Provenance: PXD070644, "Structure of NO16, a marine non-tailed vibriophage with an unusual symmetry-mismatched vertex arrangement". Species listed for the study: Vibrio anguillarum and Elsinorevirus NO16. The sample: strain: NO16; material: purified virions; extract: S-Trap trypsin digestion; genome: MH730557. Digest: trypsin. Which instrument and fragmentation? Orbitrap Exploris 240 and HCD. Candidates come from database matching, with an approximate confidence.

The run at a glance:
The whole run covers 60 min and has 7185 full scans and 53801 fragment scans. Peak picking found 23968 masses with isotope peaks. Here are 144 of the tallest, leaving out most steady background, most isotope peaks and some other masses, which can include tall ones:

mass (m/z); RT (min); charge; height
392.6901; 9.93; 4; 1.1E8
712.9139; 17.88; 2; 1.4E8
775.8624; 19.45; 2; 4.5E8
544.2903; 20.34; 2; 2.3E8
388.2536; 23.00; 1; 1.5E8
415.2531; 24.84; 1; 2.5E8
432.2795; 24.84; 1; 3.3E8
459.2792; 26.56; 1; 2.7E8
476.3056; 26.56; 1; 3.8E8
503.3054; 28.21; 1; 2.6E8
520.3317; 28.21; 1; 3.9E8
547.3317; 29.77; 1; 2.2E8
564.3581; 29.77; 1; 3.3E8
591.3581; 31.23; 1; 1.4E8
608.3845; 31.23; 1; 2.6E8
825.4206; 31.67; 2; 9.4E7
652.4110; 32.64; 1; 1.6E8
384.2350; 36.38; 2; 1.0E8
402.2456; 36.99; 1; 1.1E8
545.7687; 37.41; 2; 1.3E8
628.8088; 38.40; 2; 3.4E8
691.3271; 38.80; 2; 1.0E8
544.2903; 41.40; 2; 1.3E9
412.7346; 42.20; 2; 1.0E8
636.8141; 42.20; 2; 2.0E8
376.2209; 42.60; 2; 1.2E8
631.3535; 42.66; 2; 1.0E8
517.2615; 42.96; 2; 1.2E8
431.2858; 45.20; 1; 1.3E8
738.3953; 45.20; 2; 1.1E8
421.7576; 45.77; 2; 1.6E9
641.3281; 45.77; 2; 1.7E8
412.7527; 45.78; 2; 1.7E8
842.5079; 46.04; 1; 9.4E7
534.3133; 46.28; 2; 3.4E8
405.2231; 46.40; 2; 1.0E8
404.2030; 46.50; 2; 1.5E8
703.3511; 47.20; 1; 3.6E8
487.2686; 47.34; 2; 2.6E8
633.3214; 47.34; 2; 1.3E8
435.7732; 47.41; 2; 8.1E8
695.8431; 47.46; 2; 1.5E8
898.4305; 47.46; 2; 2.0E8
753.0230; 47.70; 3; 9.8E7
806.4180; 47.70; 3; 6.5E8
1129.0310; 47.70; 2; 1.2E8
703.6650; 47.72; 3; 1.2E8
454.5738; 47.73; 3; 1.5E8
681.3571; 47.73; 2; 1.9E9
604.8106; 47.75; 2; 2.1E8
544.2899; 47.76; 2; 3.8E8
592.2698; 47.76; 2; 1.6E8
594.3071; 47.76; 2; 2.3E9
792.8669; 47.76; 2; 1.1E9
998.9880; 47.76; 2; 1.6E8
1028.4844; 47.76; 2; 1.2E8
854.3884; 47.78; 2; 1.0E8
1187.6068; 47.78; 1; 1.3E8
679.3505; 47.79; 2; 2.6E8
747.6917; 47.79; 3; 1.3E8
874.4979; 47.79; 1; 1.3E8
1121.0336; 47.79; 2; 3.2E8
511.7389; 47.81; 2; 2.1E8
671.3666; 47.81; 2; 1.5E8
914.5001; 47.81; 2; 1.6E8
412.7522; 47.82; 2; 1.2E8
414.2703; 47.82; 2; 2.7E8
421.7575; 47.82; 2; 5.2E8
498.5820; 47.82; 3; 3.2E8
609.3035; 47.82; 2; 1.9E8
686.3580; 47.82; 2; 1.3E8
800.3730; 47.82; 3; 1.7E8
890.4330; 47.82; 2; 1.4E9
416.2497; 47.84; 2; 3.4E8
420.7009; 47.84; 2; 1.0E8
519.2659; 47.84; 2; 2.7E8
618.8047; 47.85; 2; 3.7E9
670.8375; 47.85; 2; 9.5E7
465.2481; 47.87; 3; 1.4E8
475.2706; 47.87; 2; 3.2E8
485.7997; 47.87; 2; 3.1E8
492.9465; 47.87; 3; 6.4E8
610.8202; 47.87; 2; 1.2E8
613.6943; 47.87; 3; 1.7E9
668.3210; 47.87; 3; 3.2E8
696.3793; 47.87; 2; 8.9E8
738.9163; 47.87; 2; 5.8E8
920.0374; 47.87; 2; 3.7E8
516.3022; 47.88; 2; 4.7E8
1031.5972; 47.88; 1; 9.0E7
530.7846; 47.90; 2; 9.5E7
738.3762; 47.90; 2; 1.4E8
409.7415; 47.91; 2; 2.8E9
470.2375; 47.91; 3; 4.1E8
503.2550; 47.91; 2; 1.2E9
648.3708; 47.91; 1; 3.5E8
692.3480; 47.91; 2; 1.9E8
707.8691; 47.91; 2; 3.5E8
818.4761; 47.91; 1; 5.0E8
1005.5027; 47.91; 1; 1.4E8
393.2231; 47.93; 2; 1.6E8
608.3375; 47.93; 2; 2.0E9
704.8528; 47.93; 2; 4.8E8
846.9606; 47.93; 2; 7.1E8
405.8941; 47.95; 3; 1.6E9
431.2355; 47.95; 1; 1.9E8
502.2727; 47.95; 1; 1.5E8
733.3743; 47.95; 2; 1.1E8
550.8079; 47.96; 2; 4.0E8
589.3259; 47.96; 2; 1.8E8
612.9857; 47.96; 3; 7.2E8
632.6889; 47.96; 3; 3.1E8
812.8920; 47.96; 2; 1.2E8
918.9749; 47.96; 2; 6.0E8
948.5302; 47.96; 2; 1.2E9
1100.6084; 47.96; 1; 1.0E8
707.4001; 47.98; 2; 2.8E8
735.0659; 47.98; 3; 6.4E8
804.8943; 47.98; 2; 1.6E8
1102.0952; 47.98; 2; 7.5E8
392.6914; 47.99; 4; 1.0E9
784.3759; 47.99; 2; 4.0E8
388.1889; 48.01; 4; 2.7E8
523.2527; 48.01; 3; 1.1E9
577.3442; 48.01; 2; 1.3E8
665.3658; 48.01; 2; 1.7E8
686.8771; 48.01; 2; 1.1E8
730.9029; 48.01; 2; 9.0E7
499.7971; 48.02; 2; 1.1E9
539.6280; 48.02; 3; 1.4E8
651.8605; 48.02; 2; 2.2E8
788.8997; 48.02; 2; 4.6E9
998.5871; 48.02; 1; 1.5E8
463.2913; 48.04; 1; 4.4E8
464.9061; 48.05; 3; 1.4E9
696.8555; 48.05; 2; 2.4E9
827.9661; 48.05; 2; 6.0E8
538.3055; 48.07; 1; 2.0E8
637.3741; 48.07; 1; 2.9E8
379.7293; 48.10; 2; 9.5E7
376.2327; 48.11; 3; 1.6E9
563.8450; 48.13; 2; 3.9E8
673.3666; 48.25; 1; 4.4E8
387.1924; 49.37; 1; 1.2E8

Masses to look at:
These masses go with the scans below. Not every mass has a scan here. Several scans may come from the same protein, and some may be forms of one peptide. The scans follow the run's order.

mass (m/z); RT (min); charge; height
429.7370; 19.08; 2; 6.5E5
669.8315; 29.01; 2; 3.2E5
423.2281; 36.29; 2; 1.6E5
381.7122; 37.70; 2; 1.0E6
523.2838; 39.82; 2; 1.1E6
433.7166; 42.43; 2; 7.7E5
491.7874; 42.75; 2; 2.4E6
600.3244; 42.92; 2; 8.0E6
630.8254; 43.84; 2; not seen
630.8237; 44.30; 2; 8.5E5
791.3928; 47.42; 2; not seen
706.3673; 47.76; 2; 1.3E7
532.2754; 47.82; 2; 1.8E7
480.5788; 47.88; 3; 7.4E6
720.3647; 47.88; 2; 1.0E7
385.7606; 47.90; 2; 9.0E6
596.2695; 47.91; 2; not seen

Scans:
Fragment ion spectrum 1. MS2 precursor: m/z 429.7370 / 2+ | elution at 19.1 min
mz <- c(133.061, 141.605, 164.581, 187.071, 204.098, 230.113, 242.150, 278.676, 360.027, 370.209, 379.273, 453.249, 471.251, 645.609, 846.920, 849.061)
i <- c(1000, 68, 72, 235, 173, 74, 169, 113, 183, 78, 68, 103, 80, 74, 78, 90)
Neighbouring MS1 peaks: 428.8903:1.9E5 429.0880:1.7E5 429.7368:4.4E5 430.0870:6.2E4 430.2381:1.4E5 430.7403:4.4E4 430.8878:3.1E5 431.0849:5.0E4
Peptide call: IQQTIAAN
How sure: 0.99
Source protein: Trypsin (P00761, Sus scrofa), a common contaminant
Peak labels:
m/z 133.061: y1
m/z 187.071: y2-NH3
m/z 204.098: y2
m/z 242.150: b2
m/z 453.249: b4-H2O
m/z 471.251: b4
m/z 370.209: b3
m/z 230.113: int QT

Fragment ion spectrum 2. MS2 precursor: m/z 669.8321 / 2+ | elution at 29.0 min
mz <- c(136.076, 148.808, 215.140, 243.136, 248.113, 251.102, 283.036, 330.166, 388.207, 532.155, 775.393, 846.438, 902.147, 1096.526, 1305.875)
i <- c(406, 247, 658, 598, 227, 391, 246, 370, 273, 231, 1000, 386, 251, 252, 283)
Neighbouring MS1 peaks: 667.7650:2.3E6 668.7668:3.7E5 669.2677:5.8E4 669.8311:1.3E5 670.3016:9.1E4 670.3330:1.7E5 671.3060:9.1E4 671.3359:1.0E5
Peptide call: LESYAPQGTTGSK
How sure: 0.85
Could also be: something else, probability 0.15
Source protein: Pyruvate dehydrogenase E1 component (aceE, A0A289G9Q7)
Peak labels:
m/z 775.393: y8
m/z 215.140: a2
m/z 243.136: b2
m/z 136.076: imm Y
m/z 251.102: int SY
m/z 846.438: y9
m/z 330.166: b3
m/z 388.207: y8²⁺
m/z 1096.526: y11

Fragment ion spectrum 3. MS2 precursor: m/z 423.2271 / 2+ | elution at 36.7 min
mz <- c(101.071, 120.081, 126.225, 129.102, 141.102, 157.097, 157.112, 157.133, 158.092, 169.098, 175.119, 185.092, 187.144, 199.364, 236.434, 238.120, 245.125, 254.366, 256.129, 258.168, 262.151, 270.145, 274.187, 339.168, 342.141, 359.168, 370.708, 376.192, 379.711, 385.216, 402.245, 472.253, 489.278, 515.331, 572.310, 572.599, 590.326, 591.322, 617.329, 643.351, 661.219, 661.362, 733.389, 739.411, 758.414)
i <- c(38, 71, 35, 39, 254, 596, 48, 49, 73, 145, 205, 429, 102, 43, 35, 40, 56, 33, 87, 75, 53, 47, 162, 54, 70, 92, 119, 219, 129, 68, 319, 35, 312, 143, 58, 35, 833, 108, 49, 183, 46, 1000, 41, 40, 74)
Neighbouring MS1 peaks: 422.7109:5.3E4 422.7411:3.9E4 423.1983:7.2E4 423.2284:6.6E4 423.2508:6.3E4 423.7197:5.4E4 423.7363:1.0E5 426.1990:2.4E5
Peptide call: SPATLNSR
How sure: 0.99
Source protein: Trypsin (P00761, Sus scrofa), a common contaminant
Peak labels:
m/z 661.362: y6
m/z 590.326: y5
m/z 157.097: a2
m/z 185.092: b2
m/z 489.278: y4
m/z 141.102: int PA-CO
m/z 376.192: y3
m/z 175.119: y1
m/z 643.351: y6-H2O
m/z 169.098: int PA
m/z 379.711: y7²⁺
m/z 370.708: y7-H2O²⁺
m/z 359.168: y3-NH3
m/z 256.129: b3
m/z 758.414: y7
m/z 158.092: y1-NH3
m/z 572.310: y5-H2O
m/z 245.125: y2-NH3
m/z 339.168: b4-H2O
m/z 262.151: y2
m/z 270.145: int PAT
m/z 238.120: b3-H2O
m/z 472.253: y4-NH3

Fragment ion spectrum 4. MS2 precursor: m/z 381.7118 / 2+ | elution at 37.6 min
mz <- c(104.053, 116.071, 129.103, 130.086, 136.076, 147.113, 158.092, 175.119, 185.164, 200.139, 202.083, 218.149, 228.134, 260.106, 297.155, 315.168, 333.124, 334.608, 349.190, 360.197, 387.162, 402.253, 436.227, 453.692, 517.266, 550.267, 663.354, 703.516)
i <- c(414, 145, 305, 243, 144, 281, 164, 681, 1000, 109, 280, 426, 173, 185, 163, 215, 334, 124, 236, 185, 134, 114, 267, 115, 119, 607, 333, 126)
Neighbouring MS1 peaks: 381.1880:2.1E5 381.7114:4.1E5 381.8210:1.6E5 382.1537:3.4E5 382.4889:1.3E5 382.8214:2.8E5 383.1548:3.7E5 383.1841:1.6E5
Peptide call: VLNSMAK
How sure: 0.99
Source protein: ParA family protein (JM40, Q83XH5)
Peak labels:
m/z 185.164: a2
m/z 550.267: y5
m/z 218.149: y2
m/z 104.053: imm M
m/z 333.124: int NSM
m/z 663.354: y6
m/z 129.103: y1-H2O
m/z 147.113: y1
m/z 202.083: int NS
m/z 436.227: y4
m/z 130.086: y1-NH3
m/z 349.190: y3
m/z 315.168: int LNS
m/z 228.134: int LN
m/z 297.155: int LNS-H2O
m/z 200.139: y2-H2O

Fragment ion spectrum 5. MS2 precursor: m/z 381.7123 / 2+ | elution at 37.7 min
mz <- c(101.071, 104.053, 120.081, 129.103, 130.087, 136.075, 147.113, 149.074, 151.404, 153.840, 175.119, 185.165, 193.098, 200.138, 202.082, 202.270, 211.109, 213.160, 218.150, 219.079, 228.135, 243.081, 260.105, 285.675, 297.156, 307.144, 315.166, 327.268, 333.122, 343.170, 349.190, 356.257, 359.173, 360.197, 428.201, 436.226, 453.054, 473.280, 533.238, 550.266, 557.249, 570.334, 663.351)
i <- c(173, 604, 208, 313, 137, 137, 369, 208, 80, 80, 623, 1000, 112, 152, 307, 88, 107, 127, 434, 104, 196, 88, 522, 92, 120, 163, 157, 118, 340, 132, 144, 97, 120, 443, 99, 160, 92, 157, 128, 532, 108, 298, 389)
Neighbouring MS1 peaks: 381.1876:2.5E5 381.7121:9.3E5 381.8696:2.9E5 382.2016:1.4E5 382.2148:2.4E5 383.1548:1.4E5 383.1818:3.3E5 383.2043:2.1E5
The same precursor as scan 4 and at about the same time. Shared peaks include that scan's y1, y2, y3, y4, y5 and y6.
Peptide call: VLNSMAK
How sure: 0.99
Source protein: ParA family protein (JM40, Q83XH5)
Peak labels:
m/z 185.165: a2
m/z 104.053: imm M
m/z 550.266: y5
m/z 218.150: y2
m/z 663.351: y6
m/z 147.113: y1
m/z 333.122: int NSM
m/z 129.103: y1-H2O
m/z 202.082: int NS
m/z 228.135: int LN
m/z 436.226: y4
m/z 315.166: int LNS
m/z 200.138: y2-H2O
m/z 349.190: y3
m/z 130.087: y1-NH3
m/z 533.238: y5-NH3
m/z 213.160: b2
m/z 297.156: int LNS-H2O
m/z 219.079: int SM

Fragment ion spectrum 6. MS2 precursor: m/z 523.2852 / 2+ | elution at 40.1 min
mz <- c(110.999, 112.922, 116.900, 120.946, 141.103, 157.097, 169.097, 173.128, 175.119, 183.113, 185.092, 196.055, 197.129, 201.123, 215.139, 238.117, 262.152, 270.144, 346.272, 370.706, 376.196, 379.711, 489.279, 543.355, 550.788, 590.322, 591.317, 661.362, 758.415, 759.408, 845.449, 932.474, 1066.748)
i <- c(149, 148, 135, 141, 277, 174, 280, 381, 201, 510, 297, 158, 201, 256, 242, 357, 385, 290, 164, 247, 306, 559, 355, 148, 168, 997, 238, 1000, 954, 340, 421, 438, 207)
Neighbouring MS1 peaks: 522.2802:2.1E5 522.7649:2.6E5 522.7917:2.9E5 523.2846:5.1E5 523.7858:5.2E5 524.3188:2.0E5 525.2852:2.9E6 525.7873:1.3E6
Relative to scan 3, this peptide measures about 200.12 Da heavier. Recurring here: that scan's y1, y2, y3, y4, y5, y6, y7 and y7²⁺.
Peptide call: LSSPATLNSR
How sure: 0.99
Source protein: Trypsin (P00761, Sus scrofa), a common contaminant
Peak labels:
m/z 661.362: y6
m/z 590.322: y5
m/z 758.415: y7
m/z 379.711: y7²⁺
m/z 183.113: b2-H2O
m/z 932.474: y9
m/z 845.449: y8
m/z 262.152: y2
m/z 173.128: a2
m/z 489.279: y4
m/z 376.196: y3
m/z 185.092: int SP
m/z 270.144: b3-H2O
m/z 169.097: int PA
m/z 141.103: int PA-CO
m/z 201.123: b2
m/z 370.706: y7-H2O²⁺
m/z 215.139: int TL
m/z 197.129: int TL-H2O
m/z 175.119: y1
m/z 157.097: int SP-CO

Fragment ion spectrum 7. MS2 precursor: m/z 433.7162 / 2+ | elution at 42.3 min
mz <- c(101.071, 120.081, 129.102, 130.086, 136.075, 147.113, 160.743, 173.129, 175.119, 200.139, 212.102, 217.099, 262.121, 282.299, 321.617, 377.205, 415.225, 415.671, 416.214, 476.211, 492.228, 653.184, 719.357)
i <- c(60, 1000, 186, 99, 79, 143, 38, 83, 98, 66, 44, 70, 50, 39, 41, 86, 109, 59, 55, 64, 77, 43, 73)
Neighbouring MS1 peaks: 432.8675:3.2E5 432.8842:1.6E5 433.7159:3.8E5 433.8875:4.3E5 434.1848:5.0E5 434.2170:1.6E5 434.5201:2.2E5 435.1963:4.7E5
Peptide call: FNIDTEK
How sure: 0.99
Source protein: Pyruvate dehydrogenase E1 component (aceE, A0A289G9Q7)
Peak labels:
m/z 120.081: imm F
m/z 129.102: y1-H2O
m/z 147.113: y1
m/z 130.086: y1-NH3
m/z 377.205: y3
m/z 492.228: y4
m/z 719.357: y6
m/z 262.121: b2

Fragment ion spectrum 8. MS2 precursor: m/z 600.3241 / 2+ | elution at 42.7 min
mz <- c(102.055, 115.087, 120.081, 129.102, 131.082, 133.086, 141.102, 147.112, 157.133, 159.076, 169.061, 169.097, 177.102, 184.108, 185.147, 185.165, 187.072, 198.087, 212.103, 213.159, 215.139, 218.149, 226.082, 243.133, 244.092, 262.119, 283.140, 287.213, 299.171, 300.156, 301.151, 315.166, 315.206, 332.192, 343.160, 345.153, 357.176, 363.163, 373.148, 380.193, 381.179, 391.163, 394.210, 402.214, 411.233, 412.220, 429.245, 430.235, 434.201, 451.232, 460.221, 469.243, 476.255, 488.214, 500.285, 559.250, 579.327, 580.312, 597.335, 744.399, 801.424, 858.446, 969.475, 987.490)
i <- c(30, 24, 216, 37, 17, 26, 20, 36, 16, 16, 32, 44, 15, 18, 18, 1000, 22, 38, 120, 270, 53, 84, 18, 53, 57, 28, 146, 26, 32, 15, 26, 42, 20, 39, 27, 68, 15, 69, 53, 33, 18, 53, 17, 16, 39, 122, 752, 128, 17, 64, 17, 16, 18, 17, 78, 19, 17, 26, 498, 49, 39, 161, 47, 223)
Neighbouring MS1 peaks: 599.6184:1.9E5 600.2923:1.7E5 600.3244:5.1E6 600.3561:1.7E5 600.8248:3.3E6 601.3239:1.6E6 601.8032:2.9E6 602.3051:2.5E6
Peptide call: VIEGGFPAPNAK
How sure: 0.99
Source protein: 6,7-dimethyl-8-ribityllumazine synthase (ribE, A0A191W5V5)
Peak labels:
m/z 185.165: a2
m/z 429.245: y4
m/z 597.335: y6
m/z 213.159: b2
m/z 987.490: y10
m/z 120.081: imm F
m/z 858.446: y9
m/z 283.140: int APN
m/z 412.220: y4-NH3
m/z 212.103: int PN
m/z 218.149: y2
m/z 500.285: y5
m/z 451.232: int PAPNA
m/z 244.092: int EGG
m/z 215.139: int IE-CO
m/z 243.133: int IE
m/z 391.163: int EGGF
m/z 744.399: y7
m/z 969.475: y10-H2O
m/z 169.097: int PA
m/z 315.166: y3-NH3
m/z 411.233: y4-H2O
m/z 801.424: y8
m/z 332.192: y3
m/z 129.102: y1-H2O
m/z 147.112: y1
m/z 380.193: int PAPN
m/z 299.171: y6²⁺
m/z 169.061: int EG-H2O
m/z 102.055: imm E
m/z 262.119: int GGF
m/z 580.312: y6-NH3
m/z 187.072: int EG
m/z 141.102: int PA-CO
m/z 184.108: int PN-CO
m/z 226.082: int EGG-H2O
m/z 159.076: int EG-CO
m/z 300.156: int IEG
m/z 357.176: int IEGG

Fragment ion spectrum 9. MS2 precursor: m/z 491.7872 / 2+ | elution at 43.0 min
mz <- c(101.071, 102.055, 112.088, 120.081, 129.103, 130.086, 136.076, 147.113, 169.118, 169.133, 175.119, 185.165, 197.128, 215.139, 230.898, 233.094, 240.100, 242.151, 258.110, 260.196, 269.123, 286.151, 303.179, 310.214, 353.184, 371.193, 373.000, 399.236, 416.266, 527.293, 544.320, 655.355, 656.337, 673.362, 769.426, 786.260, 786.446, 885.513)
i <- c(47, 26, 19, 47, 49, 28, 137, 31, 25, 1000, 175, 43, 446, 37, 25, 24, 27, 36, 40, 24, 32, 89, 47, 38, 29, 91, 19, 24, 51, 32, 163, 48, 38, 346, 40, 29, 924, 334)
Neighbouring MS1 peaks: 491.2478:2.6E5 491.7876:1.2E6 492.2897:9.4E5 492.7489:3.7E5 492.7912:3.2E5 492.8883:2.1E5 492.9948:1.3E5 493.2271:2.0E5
Peptide call: PVIEQIQR
How sure: 0.99
Source protein: Small ribosomal subunit protein uS8 (rpsH, A0A191W6K9)
Peak labels:
m/z 169.133: a2
m/z 786.446: y6
m/z 197.128: b2
m/z 673.362: y5
m/z 885.513: y7
m/z 175.119: y1
m/z 544.320: y4
m/z 371.193: int IEQ
m/z 286.151: y2-NH3
m/z 416.266: y3
m/z 655.355: y5-H2O
m/z 101.071: imm Q
m/z 303.179: y2
m/z 769.426: y6-NH3
m/z 258.110: int EQ
m/z 656.337: y5-NH3
m/z 310.214: b3
m/z 242.151: int QI
m/z 527.293: y4-NH3
m/z 353.184: int IEQ-H2O
m/z 240.100: int EQ-H2O
m/z 102.055: imm E
m/z 399.236: y3-NH3
m/z 112.088: imm R-NH3

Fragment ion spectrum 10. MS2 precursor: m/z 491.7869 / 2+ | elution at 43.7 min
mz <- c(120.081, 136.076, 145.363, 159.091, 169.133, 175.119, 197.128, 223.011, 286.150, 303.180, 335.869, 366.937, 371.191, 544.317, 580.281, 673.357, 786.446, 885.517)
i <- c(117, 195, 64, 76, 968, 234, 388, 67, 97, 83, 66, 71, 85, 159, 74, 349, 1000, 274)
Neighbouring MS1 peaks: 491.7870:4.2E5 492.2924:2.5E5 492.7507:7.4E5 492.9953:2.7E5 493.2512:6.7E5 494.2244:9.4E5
The same precursor as scan 9. Recurring here: scan 9's b2, y1, y2, y4, y5, y6 and y7.
Peptide call: PVIEQIQR
How sure: 0.99
Source protein: Small ribosomal subunit protein uS8 (rpsH, A0A191W6K9)
Peak labels:
m/z 786.446: y6
m/z 169.133: a2
m/z 197.128: b2
m/z 673.357: y5
m/z 885.517: y7
m/z 175.119: y1
m/z 544.317: y4
m/z 286.150: y2-NH3
m/z 371.191: int IEQ
m/z 303.180: y2

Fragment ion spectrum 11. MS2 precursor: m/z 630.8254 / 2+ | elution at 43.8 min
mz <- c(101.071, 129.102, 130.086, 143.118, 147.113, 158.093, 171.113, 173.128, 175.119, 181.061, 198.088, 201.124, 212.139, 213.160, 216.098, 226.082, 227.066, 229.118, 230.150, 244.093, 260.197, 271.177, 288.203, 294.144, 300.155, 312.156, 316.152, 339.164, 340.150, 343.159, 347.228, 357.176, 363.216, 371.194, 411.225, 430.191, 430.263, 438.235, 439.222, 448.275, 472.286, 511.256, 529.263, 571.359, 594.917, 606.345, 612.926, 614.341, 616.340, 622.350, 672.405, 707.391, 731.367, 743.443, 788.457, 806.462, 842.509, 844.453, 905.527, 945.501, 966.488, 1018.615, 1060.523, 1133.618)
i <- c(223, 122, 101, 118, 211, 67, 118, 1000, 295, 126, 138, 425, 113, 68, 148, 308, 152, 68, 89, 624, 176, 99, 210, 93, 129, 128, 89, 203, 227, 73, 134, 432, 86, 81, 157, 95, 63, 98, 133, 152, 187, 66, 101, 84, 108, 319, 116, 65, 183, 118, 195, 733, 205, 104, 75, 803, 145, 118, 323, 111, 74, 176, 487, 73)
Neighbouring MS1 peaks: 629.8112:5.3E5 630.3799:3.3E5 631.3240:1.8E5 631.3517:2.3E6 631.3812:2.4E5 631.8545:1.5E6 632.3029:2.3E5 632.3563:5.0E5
Peptide call: TVDTIDQAIER
How sure: 0.95
Source protein: 6,7-dimethyl-8-ribityllumazine synthase (ribE, A0A191W5V5)
Peak labels:
m/z 173.128: a2
m/z 1060.523: y9
m/z 357.176: int IDQ
m/z 201.124: b2
m/z 175.119: y1
m/z 101.071: imm Q
m/z 731.367: y6
m/z 616.340: y5
m/z 844.453: y7
m/z 945.501: y8
m/z 316.152: b3
m/z 158.093: y1-NH3

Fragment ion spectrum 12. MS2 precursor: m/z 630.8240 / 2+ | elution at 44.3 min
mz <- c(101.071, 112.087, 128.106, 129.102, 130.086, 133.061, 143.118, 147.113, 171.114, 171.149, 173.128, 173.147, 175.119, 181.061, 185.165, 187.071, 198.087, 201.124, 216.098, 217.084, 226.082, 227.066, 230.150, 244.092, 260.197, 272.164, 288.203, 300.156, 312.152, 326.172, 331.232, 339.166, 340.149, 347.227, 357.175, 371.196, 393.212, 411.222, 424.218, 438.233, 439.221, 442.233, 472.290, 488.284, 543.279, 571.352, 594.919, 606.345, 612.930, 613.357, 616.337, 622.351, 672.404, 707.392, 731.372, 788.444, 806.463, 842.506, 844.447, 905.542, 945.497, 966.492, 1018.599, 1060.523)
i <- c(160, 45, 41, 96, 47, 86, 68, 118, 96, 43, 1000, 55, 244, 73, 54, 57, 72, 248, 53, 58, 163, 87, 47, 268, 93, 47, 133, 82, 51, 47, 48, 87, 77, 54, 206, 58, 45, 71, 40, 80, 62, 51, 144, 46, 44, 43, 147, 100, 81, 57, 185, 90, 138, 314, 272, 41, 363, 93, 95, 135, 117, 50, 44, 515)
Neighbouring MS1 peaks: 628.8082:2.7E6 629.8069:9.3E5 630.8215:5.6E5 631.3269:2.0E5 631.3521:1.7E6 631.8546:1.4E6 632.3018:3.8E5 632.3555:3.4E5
Same precursor as scan 11 and at about the same time. The peaks in common include scan 11's b2, y1, y5, y6, y7, y8 and y9.
Peptide call: TVDTIDQAIER
How sure: 0.99
Source protein: 6,7-dimethyl-8-ribityllumazine synthase (ribE, A0A191W5V5)
Peak labels:
m/z 173.128: a2
m/z 1060.523: y9
m/z 731.372: y6
m/z 201.124: b2
m/z 175.119: y1
m/z 357.175: int IDQ
m/z 616.337: y5
m/z 101.071: imm Q
m/z 945.497: y8
m/z 844.447: y7
m/z 300.156: y5-NH3²⁺
m/z 488.284: y4
m/z 112.087: imm R-NH3

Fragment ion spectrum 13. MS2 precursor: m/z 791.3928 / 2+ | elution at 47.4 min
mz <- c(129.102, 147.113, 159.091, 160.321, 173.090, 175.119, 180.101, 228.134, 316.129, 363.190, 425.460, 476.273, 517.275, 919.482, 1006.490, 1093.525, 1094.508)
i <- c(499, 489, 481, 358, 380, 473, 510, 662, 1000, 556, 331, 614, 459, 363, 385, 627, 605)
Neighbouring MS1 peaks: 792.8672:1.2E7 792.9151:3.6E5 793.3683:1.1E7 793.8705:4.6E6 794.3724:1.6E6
Peptide call: VQLM[Oxidation]SSGTIMNEVR at M+1
How sure: 0.90
Source protein: Pyruvate dehydrogenase E1 component (aceE, A0A289G9Q7)
Peak labels:
m/z 228.134: b2
m/z 1093.525: y10
m/z 175.119: y1
m/z 517.275: y4
m/z 1006.490: y9
m/z 919.482: y8

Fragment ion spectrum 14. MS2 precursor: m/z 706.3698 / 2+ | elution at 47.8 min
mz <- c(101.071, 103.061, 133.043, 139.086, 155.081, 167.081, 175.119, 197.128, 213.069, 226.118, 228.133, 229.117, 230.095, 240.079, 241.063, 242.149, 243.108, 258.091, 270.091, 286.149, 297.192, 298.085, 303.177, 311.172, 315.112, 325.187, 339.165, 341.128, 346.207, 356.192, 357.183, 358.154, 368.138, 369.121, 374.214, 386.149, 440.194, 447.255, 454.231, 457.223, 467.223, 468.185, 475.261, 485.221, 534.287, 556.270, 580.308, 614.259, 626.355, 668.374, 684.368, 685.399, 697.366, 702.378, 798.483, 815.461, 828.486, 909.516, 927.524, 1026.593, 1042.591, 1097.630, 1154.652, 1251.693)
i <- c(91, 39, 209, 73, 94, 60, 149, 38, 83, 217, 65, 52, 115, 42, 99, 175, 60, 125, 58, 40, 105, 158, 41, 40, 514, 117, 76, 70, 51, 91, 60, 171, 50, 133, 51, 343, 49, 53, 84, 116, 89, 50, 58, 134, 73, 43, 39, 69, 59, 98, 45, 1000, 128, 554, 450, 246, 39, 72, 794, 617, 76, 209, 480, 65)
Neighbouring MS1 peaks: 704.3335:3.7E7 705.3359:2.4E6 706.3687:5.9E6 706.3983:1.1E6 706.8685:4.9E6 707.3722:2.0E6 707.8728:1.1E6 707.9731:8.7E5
Peptide call: C[Carbamidomethyl]PGAVELPLTAQR
How sure: 0.99
Source protein: 6,7-dimethyl-8-ribityllumazine synthase (ribE, A0A191W5V5)
Peak labels:
m/z 685.399: y6
m/z 927.524: y8
m/z 1026.593: y9
m/z 315.112: b3
m/z 1154.652: y11
m/z 798.483: y7
m/z 386.149: b4
m/z 226.118: int PGA
m/z 1097.630: y10
m/z 133.043: a1
m/z 358.154: a4
m/z 175.119: y1
m/z 485.221: b5
m/z 697.366: parent-H2O²⁺
m/z 258.091: b2
m/z 325.187: int PGAV
m/z 457.223: a5
m/z 230.095: a2
m/z 668.374: y6-NH3
m/z 155.081: int PG
m/z 101.071: imm Q
m/z 454.231: int PGAVE
m/z 909.516: y8-H2O
m/z 614.259: b6
m/z 228.133: int GAV
m/z 1251.693: y12
m/z 626.355: y12²⁺
m/z 475.261: y4
m/z 229.117: int VE
m/z 374.214: y3
m/z 368.138: b4-H2O
m/z 240.079: b2-H2O
m/z 303.177: y2
m/z 286.149: y2-NH3

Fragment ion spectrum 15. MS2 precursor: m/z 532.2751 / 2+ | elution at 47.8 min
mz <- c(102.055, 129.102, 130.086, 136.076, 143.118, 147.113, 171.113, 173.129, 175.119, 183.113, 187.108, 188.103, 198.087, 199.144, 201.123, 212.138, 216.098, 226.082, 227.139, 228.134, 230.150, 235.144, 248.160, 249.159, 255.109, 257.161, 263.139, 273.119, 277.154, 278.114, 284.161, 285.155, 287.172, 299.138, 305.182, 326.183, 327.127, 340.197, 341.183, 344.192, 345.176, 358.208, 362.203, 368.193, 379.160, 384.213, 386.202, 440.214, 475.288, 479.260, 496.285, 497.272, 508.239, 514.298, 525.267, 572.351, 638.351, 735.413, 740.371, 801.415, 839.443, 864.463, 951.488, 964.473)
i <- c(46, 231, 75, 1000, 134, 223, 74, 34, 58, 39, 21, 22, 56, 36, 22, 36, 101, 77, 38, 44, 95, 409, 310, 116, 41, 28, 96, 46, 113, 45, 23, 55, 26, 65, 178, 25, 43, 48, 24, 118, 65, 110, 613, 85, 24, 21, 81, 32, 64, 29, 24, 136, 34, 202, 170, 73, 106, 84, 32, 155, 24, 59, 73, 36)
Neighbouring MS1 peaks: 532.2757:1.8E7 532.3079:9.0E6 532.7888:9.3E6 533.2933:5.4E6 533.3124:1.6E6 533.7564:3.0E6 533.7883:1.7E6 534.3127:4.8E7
Peptide call: VYYLYNTK
How sure: 0.99
Source protein: FdtA/QdtA family cupin domain-containing protein (orf15x4, O31013)
Peak labels:
m/z 136.076: imm Y
m/z 362.203: y3
m/z 235.144: a2
m/z 248.160: y2
m/z 129.102: y1-H2O
m/z 147.113: y1
m/z 525.267: y4
m/z 801.415: y6
m/z 344.192: y3-H2O
m/z 249.159: int YL-CO
m/z 277.154: int YL
m/z 638.351: y5
m/z 216.098: int NT
m/z 263.139: b2
m/z 230.150: y2-H2O
m/z 130.086: y1-NH3
m/z 345.176: y3-NH3
m/z 198.087: int NT-H2O
m/z 278.114: int YN
m/z 964.473: y7
m/z 508.239: y4-NH3
m/z 440.214: int YYL
m/z 379.160: int YNT
m/z 188.103: int NT-CO

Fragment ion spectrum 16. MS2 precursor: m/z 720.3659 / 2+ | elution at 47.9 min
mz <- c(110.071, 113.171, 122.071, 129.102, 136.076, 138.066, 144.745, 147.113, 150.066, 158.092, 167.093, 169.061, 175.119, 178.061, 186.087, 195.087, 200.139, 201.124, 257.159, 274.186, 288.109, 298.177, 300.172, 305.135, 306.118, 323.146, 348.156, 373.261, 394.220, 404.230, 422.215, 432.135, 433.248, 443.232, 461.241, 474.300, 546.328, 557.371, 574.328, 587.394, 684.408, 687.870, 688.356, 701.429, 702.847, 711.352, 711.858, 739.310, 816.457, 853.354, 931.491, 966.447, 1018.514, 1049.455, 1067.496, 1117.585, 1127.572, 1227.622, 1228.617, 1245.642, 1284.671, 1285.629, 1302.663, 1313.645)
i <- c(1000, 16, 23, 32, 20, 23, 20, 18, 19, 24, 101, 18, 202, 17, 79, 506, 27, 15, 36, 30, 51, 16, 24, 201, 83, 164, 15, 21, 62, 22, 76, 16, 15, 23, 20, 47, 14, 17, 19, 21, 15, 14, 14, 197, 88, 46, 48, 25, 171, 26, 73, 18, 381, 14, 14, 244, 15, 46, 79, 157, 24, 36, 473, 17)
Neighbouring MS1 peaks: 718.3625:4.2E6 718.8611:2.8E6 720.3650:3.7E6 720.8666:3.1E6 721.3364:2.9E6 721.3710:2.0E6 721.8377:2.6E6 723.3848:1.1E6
Peptide call: HGQVSDDNITVVR
How sure: 0.99
Source protein: 6,7-dimethyl-8-ribityllumazine synthase (ribE, A0A191W5V5)
Peak labels:
m/z 110.071: imm H
m/z 195.087: b2
m/z 1302.663: y12
m/z 1018.514: y9
m/z 1117.585: y10
m/z 175.119: y1
m/z 305.135: b3-H2O
m/z 701.429: y6
m/z 816.457: y7
m/z 323.146: b3
m/z 1245.642: y11
m/z 167.093: a2
m/z 306.118: b3-NH3
m/z 186.087: int GQ
m/z 1228.617: y11-NH3
m/z 422.215: b4
m/z 931.491: y8
m/z 394.220: a4
m/z 711.858: parent-NH3²⁺
m/z 474.300: y4
m/z 711.352: parent-H2O²⁺
m/z 1227.622: y11-H2O
m/z 1285.629: y12-NH3
m/z 257.159: y2-NH3
m/z 274.186: y2
m/z 158.092: y1-NH3
m/z 373.261: y3
m/z 587.394: y5
m/z 432.135: int SDDN
m/z 684.408: y6-NH3
m/z 201.124: int TV
m/z 1049.455: b10-H2O

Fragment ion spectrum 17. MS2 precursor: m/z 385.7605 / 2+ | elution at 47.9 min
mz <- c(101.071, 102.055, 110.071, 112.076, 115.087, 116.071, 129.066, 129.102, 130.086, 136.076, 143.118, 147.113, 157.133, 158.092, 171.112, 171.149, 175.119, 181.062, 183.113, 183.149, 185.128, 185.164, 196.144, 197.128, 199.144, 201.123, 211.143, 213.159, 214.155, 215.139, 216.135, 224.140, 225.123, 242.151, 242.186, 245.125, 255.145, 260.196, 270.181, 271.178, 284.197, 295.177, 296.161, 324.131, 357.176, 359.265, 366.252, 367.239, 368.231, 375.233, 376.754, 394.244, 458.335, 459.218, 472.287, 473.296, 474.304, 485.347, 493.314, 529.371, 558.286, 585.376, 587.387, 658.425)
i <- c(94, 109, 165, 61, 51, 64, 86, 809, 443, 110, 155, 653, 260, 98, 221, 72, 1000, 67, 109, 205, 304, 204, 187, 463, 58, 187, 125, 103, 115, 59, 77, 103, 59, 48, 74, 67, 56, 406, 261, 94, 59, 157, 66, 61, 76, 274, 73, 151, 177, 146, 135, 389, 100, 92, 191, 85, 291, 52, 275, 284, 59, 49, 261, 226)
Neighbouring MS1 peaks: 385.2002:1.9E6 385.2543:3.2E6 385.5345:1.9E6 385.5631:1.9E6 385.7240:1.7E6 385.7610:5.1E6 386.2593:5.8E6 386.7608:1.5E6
Peptide call: QLAVVLK
How sure: 0.99
Source protein: FdtA/QdtA family cupin domain-containing protein (orf15x4, O31013)
Peak labels:
m/z 129.102: y1-H2O
m/z 147.113: y1
m/z 130.086: y1-NH3
m/z 260.196: y2
m/z 394.244: b4-H2O
m/z 529.371: y5
m/z 493.314: b5-H2O
m/z 359.265: y3
m/z 270.181: int AVV
m/z 295.177: b3-H2O
m/z 376.754: parent-H2O²⁺
m/z 214.155: a2
m/z 224.140: b2-H2O
m/z 458.335: y4
m/z 101.071: a1
m/z 242.186: y2-H2O
m/z 296.161: b3-NH3
m/z 225.123: b2-NH3
m/z 284.197: int LAV
m/z 242.151: b2

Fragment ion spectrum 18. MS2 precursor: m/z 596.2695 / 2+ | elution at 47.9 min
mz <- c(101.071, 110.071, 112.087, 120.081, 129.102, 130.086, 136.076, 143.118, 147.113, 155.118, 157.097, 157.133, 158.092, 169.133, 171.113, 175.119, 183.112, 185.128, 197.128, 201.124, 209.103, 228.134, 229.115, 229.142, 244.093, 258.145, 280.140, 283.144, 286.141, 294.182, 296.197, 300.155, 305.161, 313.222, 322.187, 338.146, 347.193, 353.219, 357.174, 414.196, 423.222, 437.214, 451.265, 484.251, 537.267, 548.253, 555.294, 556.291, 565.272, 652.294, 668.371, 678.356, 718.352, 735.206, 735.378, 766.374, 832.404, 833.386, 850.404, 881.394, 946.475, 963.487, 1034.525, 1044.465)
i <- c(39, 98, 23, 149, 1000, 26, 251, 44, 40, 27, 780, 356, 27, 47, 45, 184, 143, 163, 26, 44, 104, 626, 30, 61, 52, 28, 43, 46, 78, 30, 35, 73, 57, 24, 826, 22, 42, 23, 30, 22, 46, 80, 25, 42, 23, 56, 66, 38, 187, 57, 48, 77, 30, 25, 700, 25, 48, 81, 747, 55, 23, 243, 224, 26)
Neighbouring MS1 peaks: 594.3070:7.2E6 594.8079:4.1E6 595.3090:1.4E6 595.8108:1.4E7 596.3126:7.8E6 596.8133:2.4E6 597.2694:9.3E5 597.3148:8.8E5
Peptide call: FYDEADYIR
How sure: 0.75
Could also be: something else, probability 0.25
Source protein: FdtA/QdtA family cupin domain-containing protein (orf15x4, O31013), if the peptide is right
Peak labels:
m/z 136.076: imm Y
m/z 175.119: y1
m/z 120.081: imm F
m/z 881.394: y7
m/z 283.144: a2
m/z 158.092: y1-NH3
m/z 1044.465: y8
m/z 766.374: y6
m/z 451.265: y3
m/z 112.087: imm R-NH3

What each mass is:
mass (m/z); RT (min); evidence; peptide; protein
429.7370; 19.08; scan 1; IQQTIAAN; Trypsin (P00761) of Sus scrofa, a contaminant
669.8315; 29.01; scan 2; LESYAPQGTTGSK; aceE
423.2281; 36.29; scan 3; SPATLNSR; Trypsin (P00761) of Sus scrofa, a contaminant
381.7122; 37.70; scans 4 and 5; VLNSMAK; JM40
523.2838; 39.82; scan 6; LSSPATLNSR; Trypsin (P00761) of Sus scrofa, a contaminant
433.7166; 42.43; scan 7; FNIDTEK; aceE
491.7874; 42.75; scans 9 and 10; PVIEQIQR; rpsH
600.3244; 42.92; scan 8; VIEGGFPAPNAK; ribE
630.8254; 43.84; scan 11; TVDTIDQAIER; ribE
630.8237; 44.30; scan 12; TVDTIDQAIER; ribE
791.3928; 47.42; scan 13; VQLM[Oxidation]SSGTIMNEVR at M+1; aceE
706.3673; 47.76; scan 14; C[Carbamidomethyl]PGAVELPLTAQR; ribE
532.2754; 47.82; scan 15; VYYLYNTK; orf15x4
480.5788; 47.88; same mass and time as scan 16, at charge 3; HGQVSDDNITVVR; ribE
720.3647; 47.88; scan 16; HGQVSDDNITVVR; ribE
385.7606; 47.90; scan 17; QLAVVLK; orf15x4
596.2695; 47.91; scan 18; FYDEADYIR (uncertain); orf15x4, if the peptide is right

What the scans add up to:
- Scans 1, 3 and 6: 3 peptides of Trypsin (P00761, Sus scrofa), a common contaminant. These scans cover residues 98-107 and 224-231 of its 231 residues.
- Scans 2, 7 and 13: 3 peptides of Pyruvate dehydrogenase E1 component (aceE, A0A289G9Q7). These scans cover residues 716-728, 731-744 and 879-885 of its 891 residues.
- Scans 8, 11, 12, 14 and 16: 4 peptides of 6,7-dimethyl-8-ribityllumazine synthase (ribE, A0A191W5V5). These scans cover residues 3-14, 41-66 and 118-128 of its 156 residues.
- Scans 15 and 17: 2 peptides of FdtA/QdtA family cupin domain-containing protein (orf15x4, O31013). These scans cover residues 34-41 and 56-62 of its 132 residues. Scan 18 may belong here too.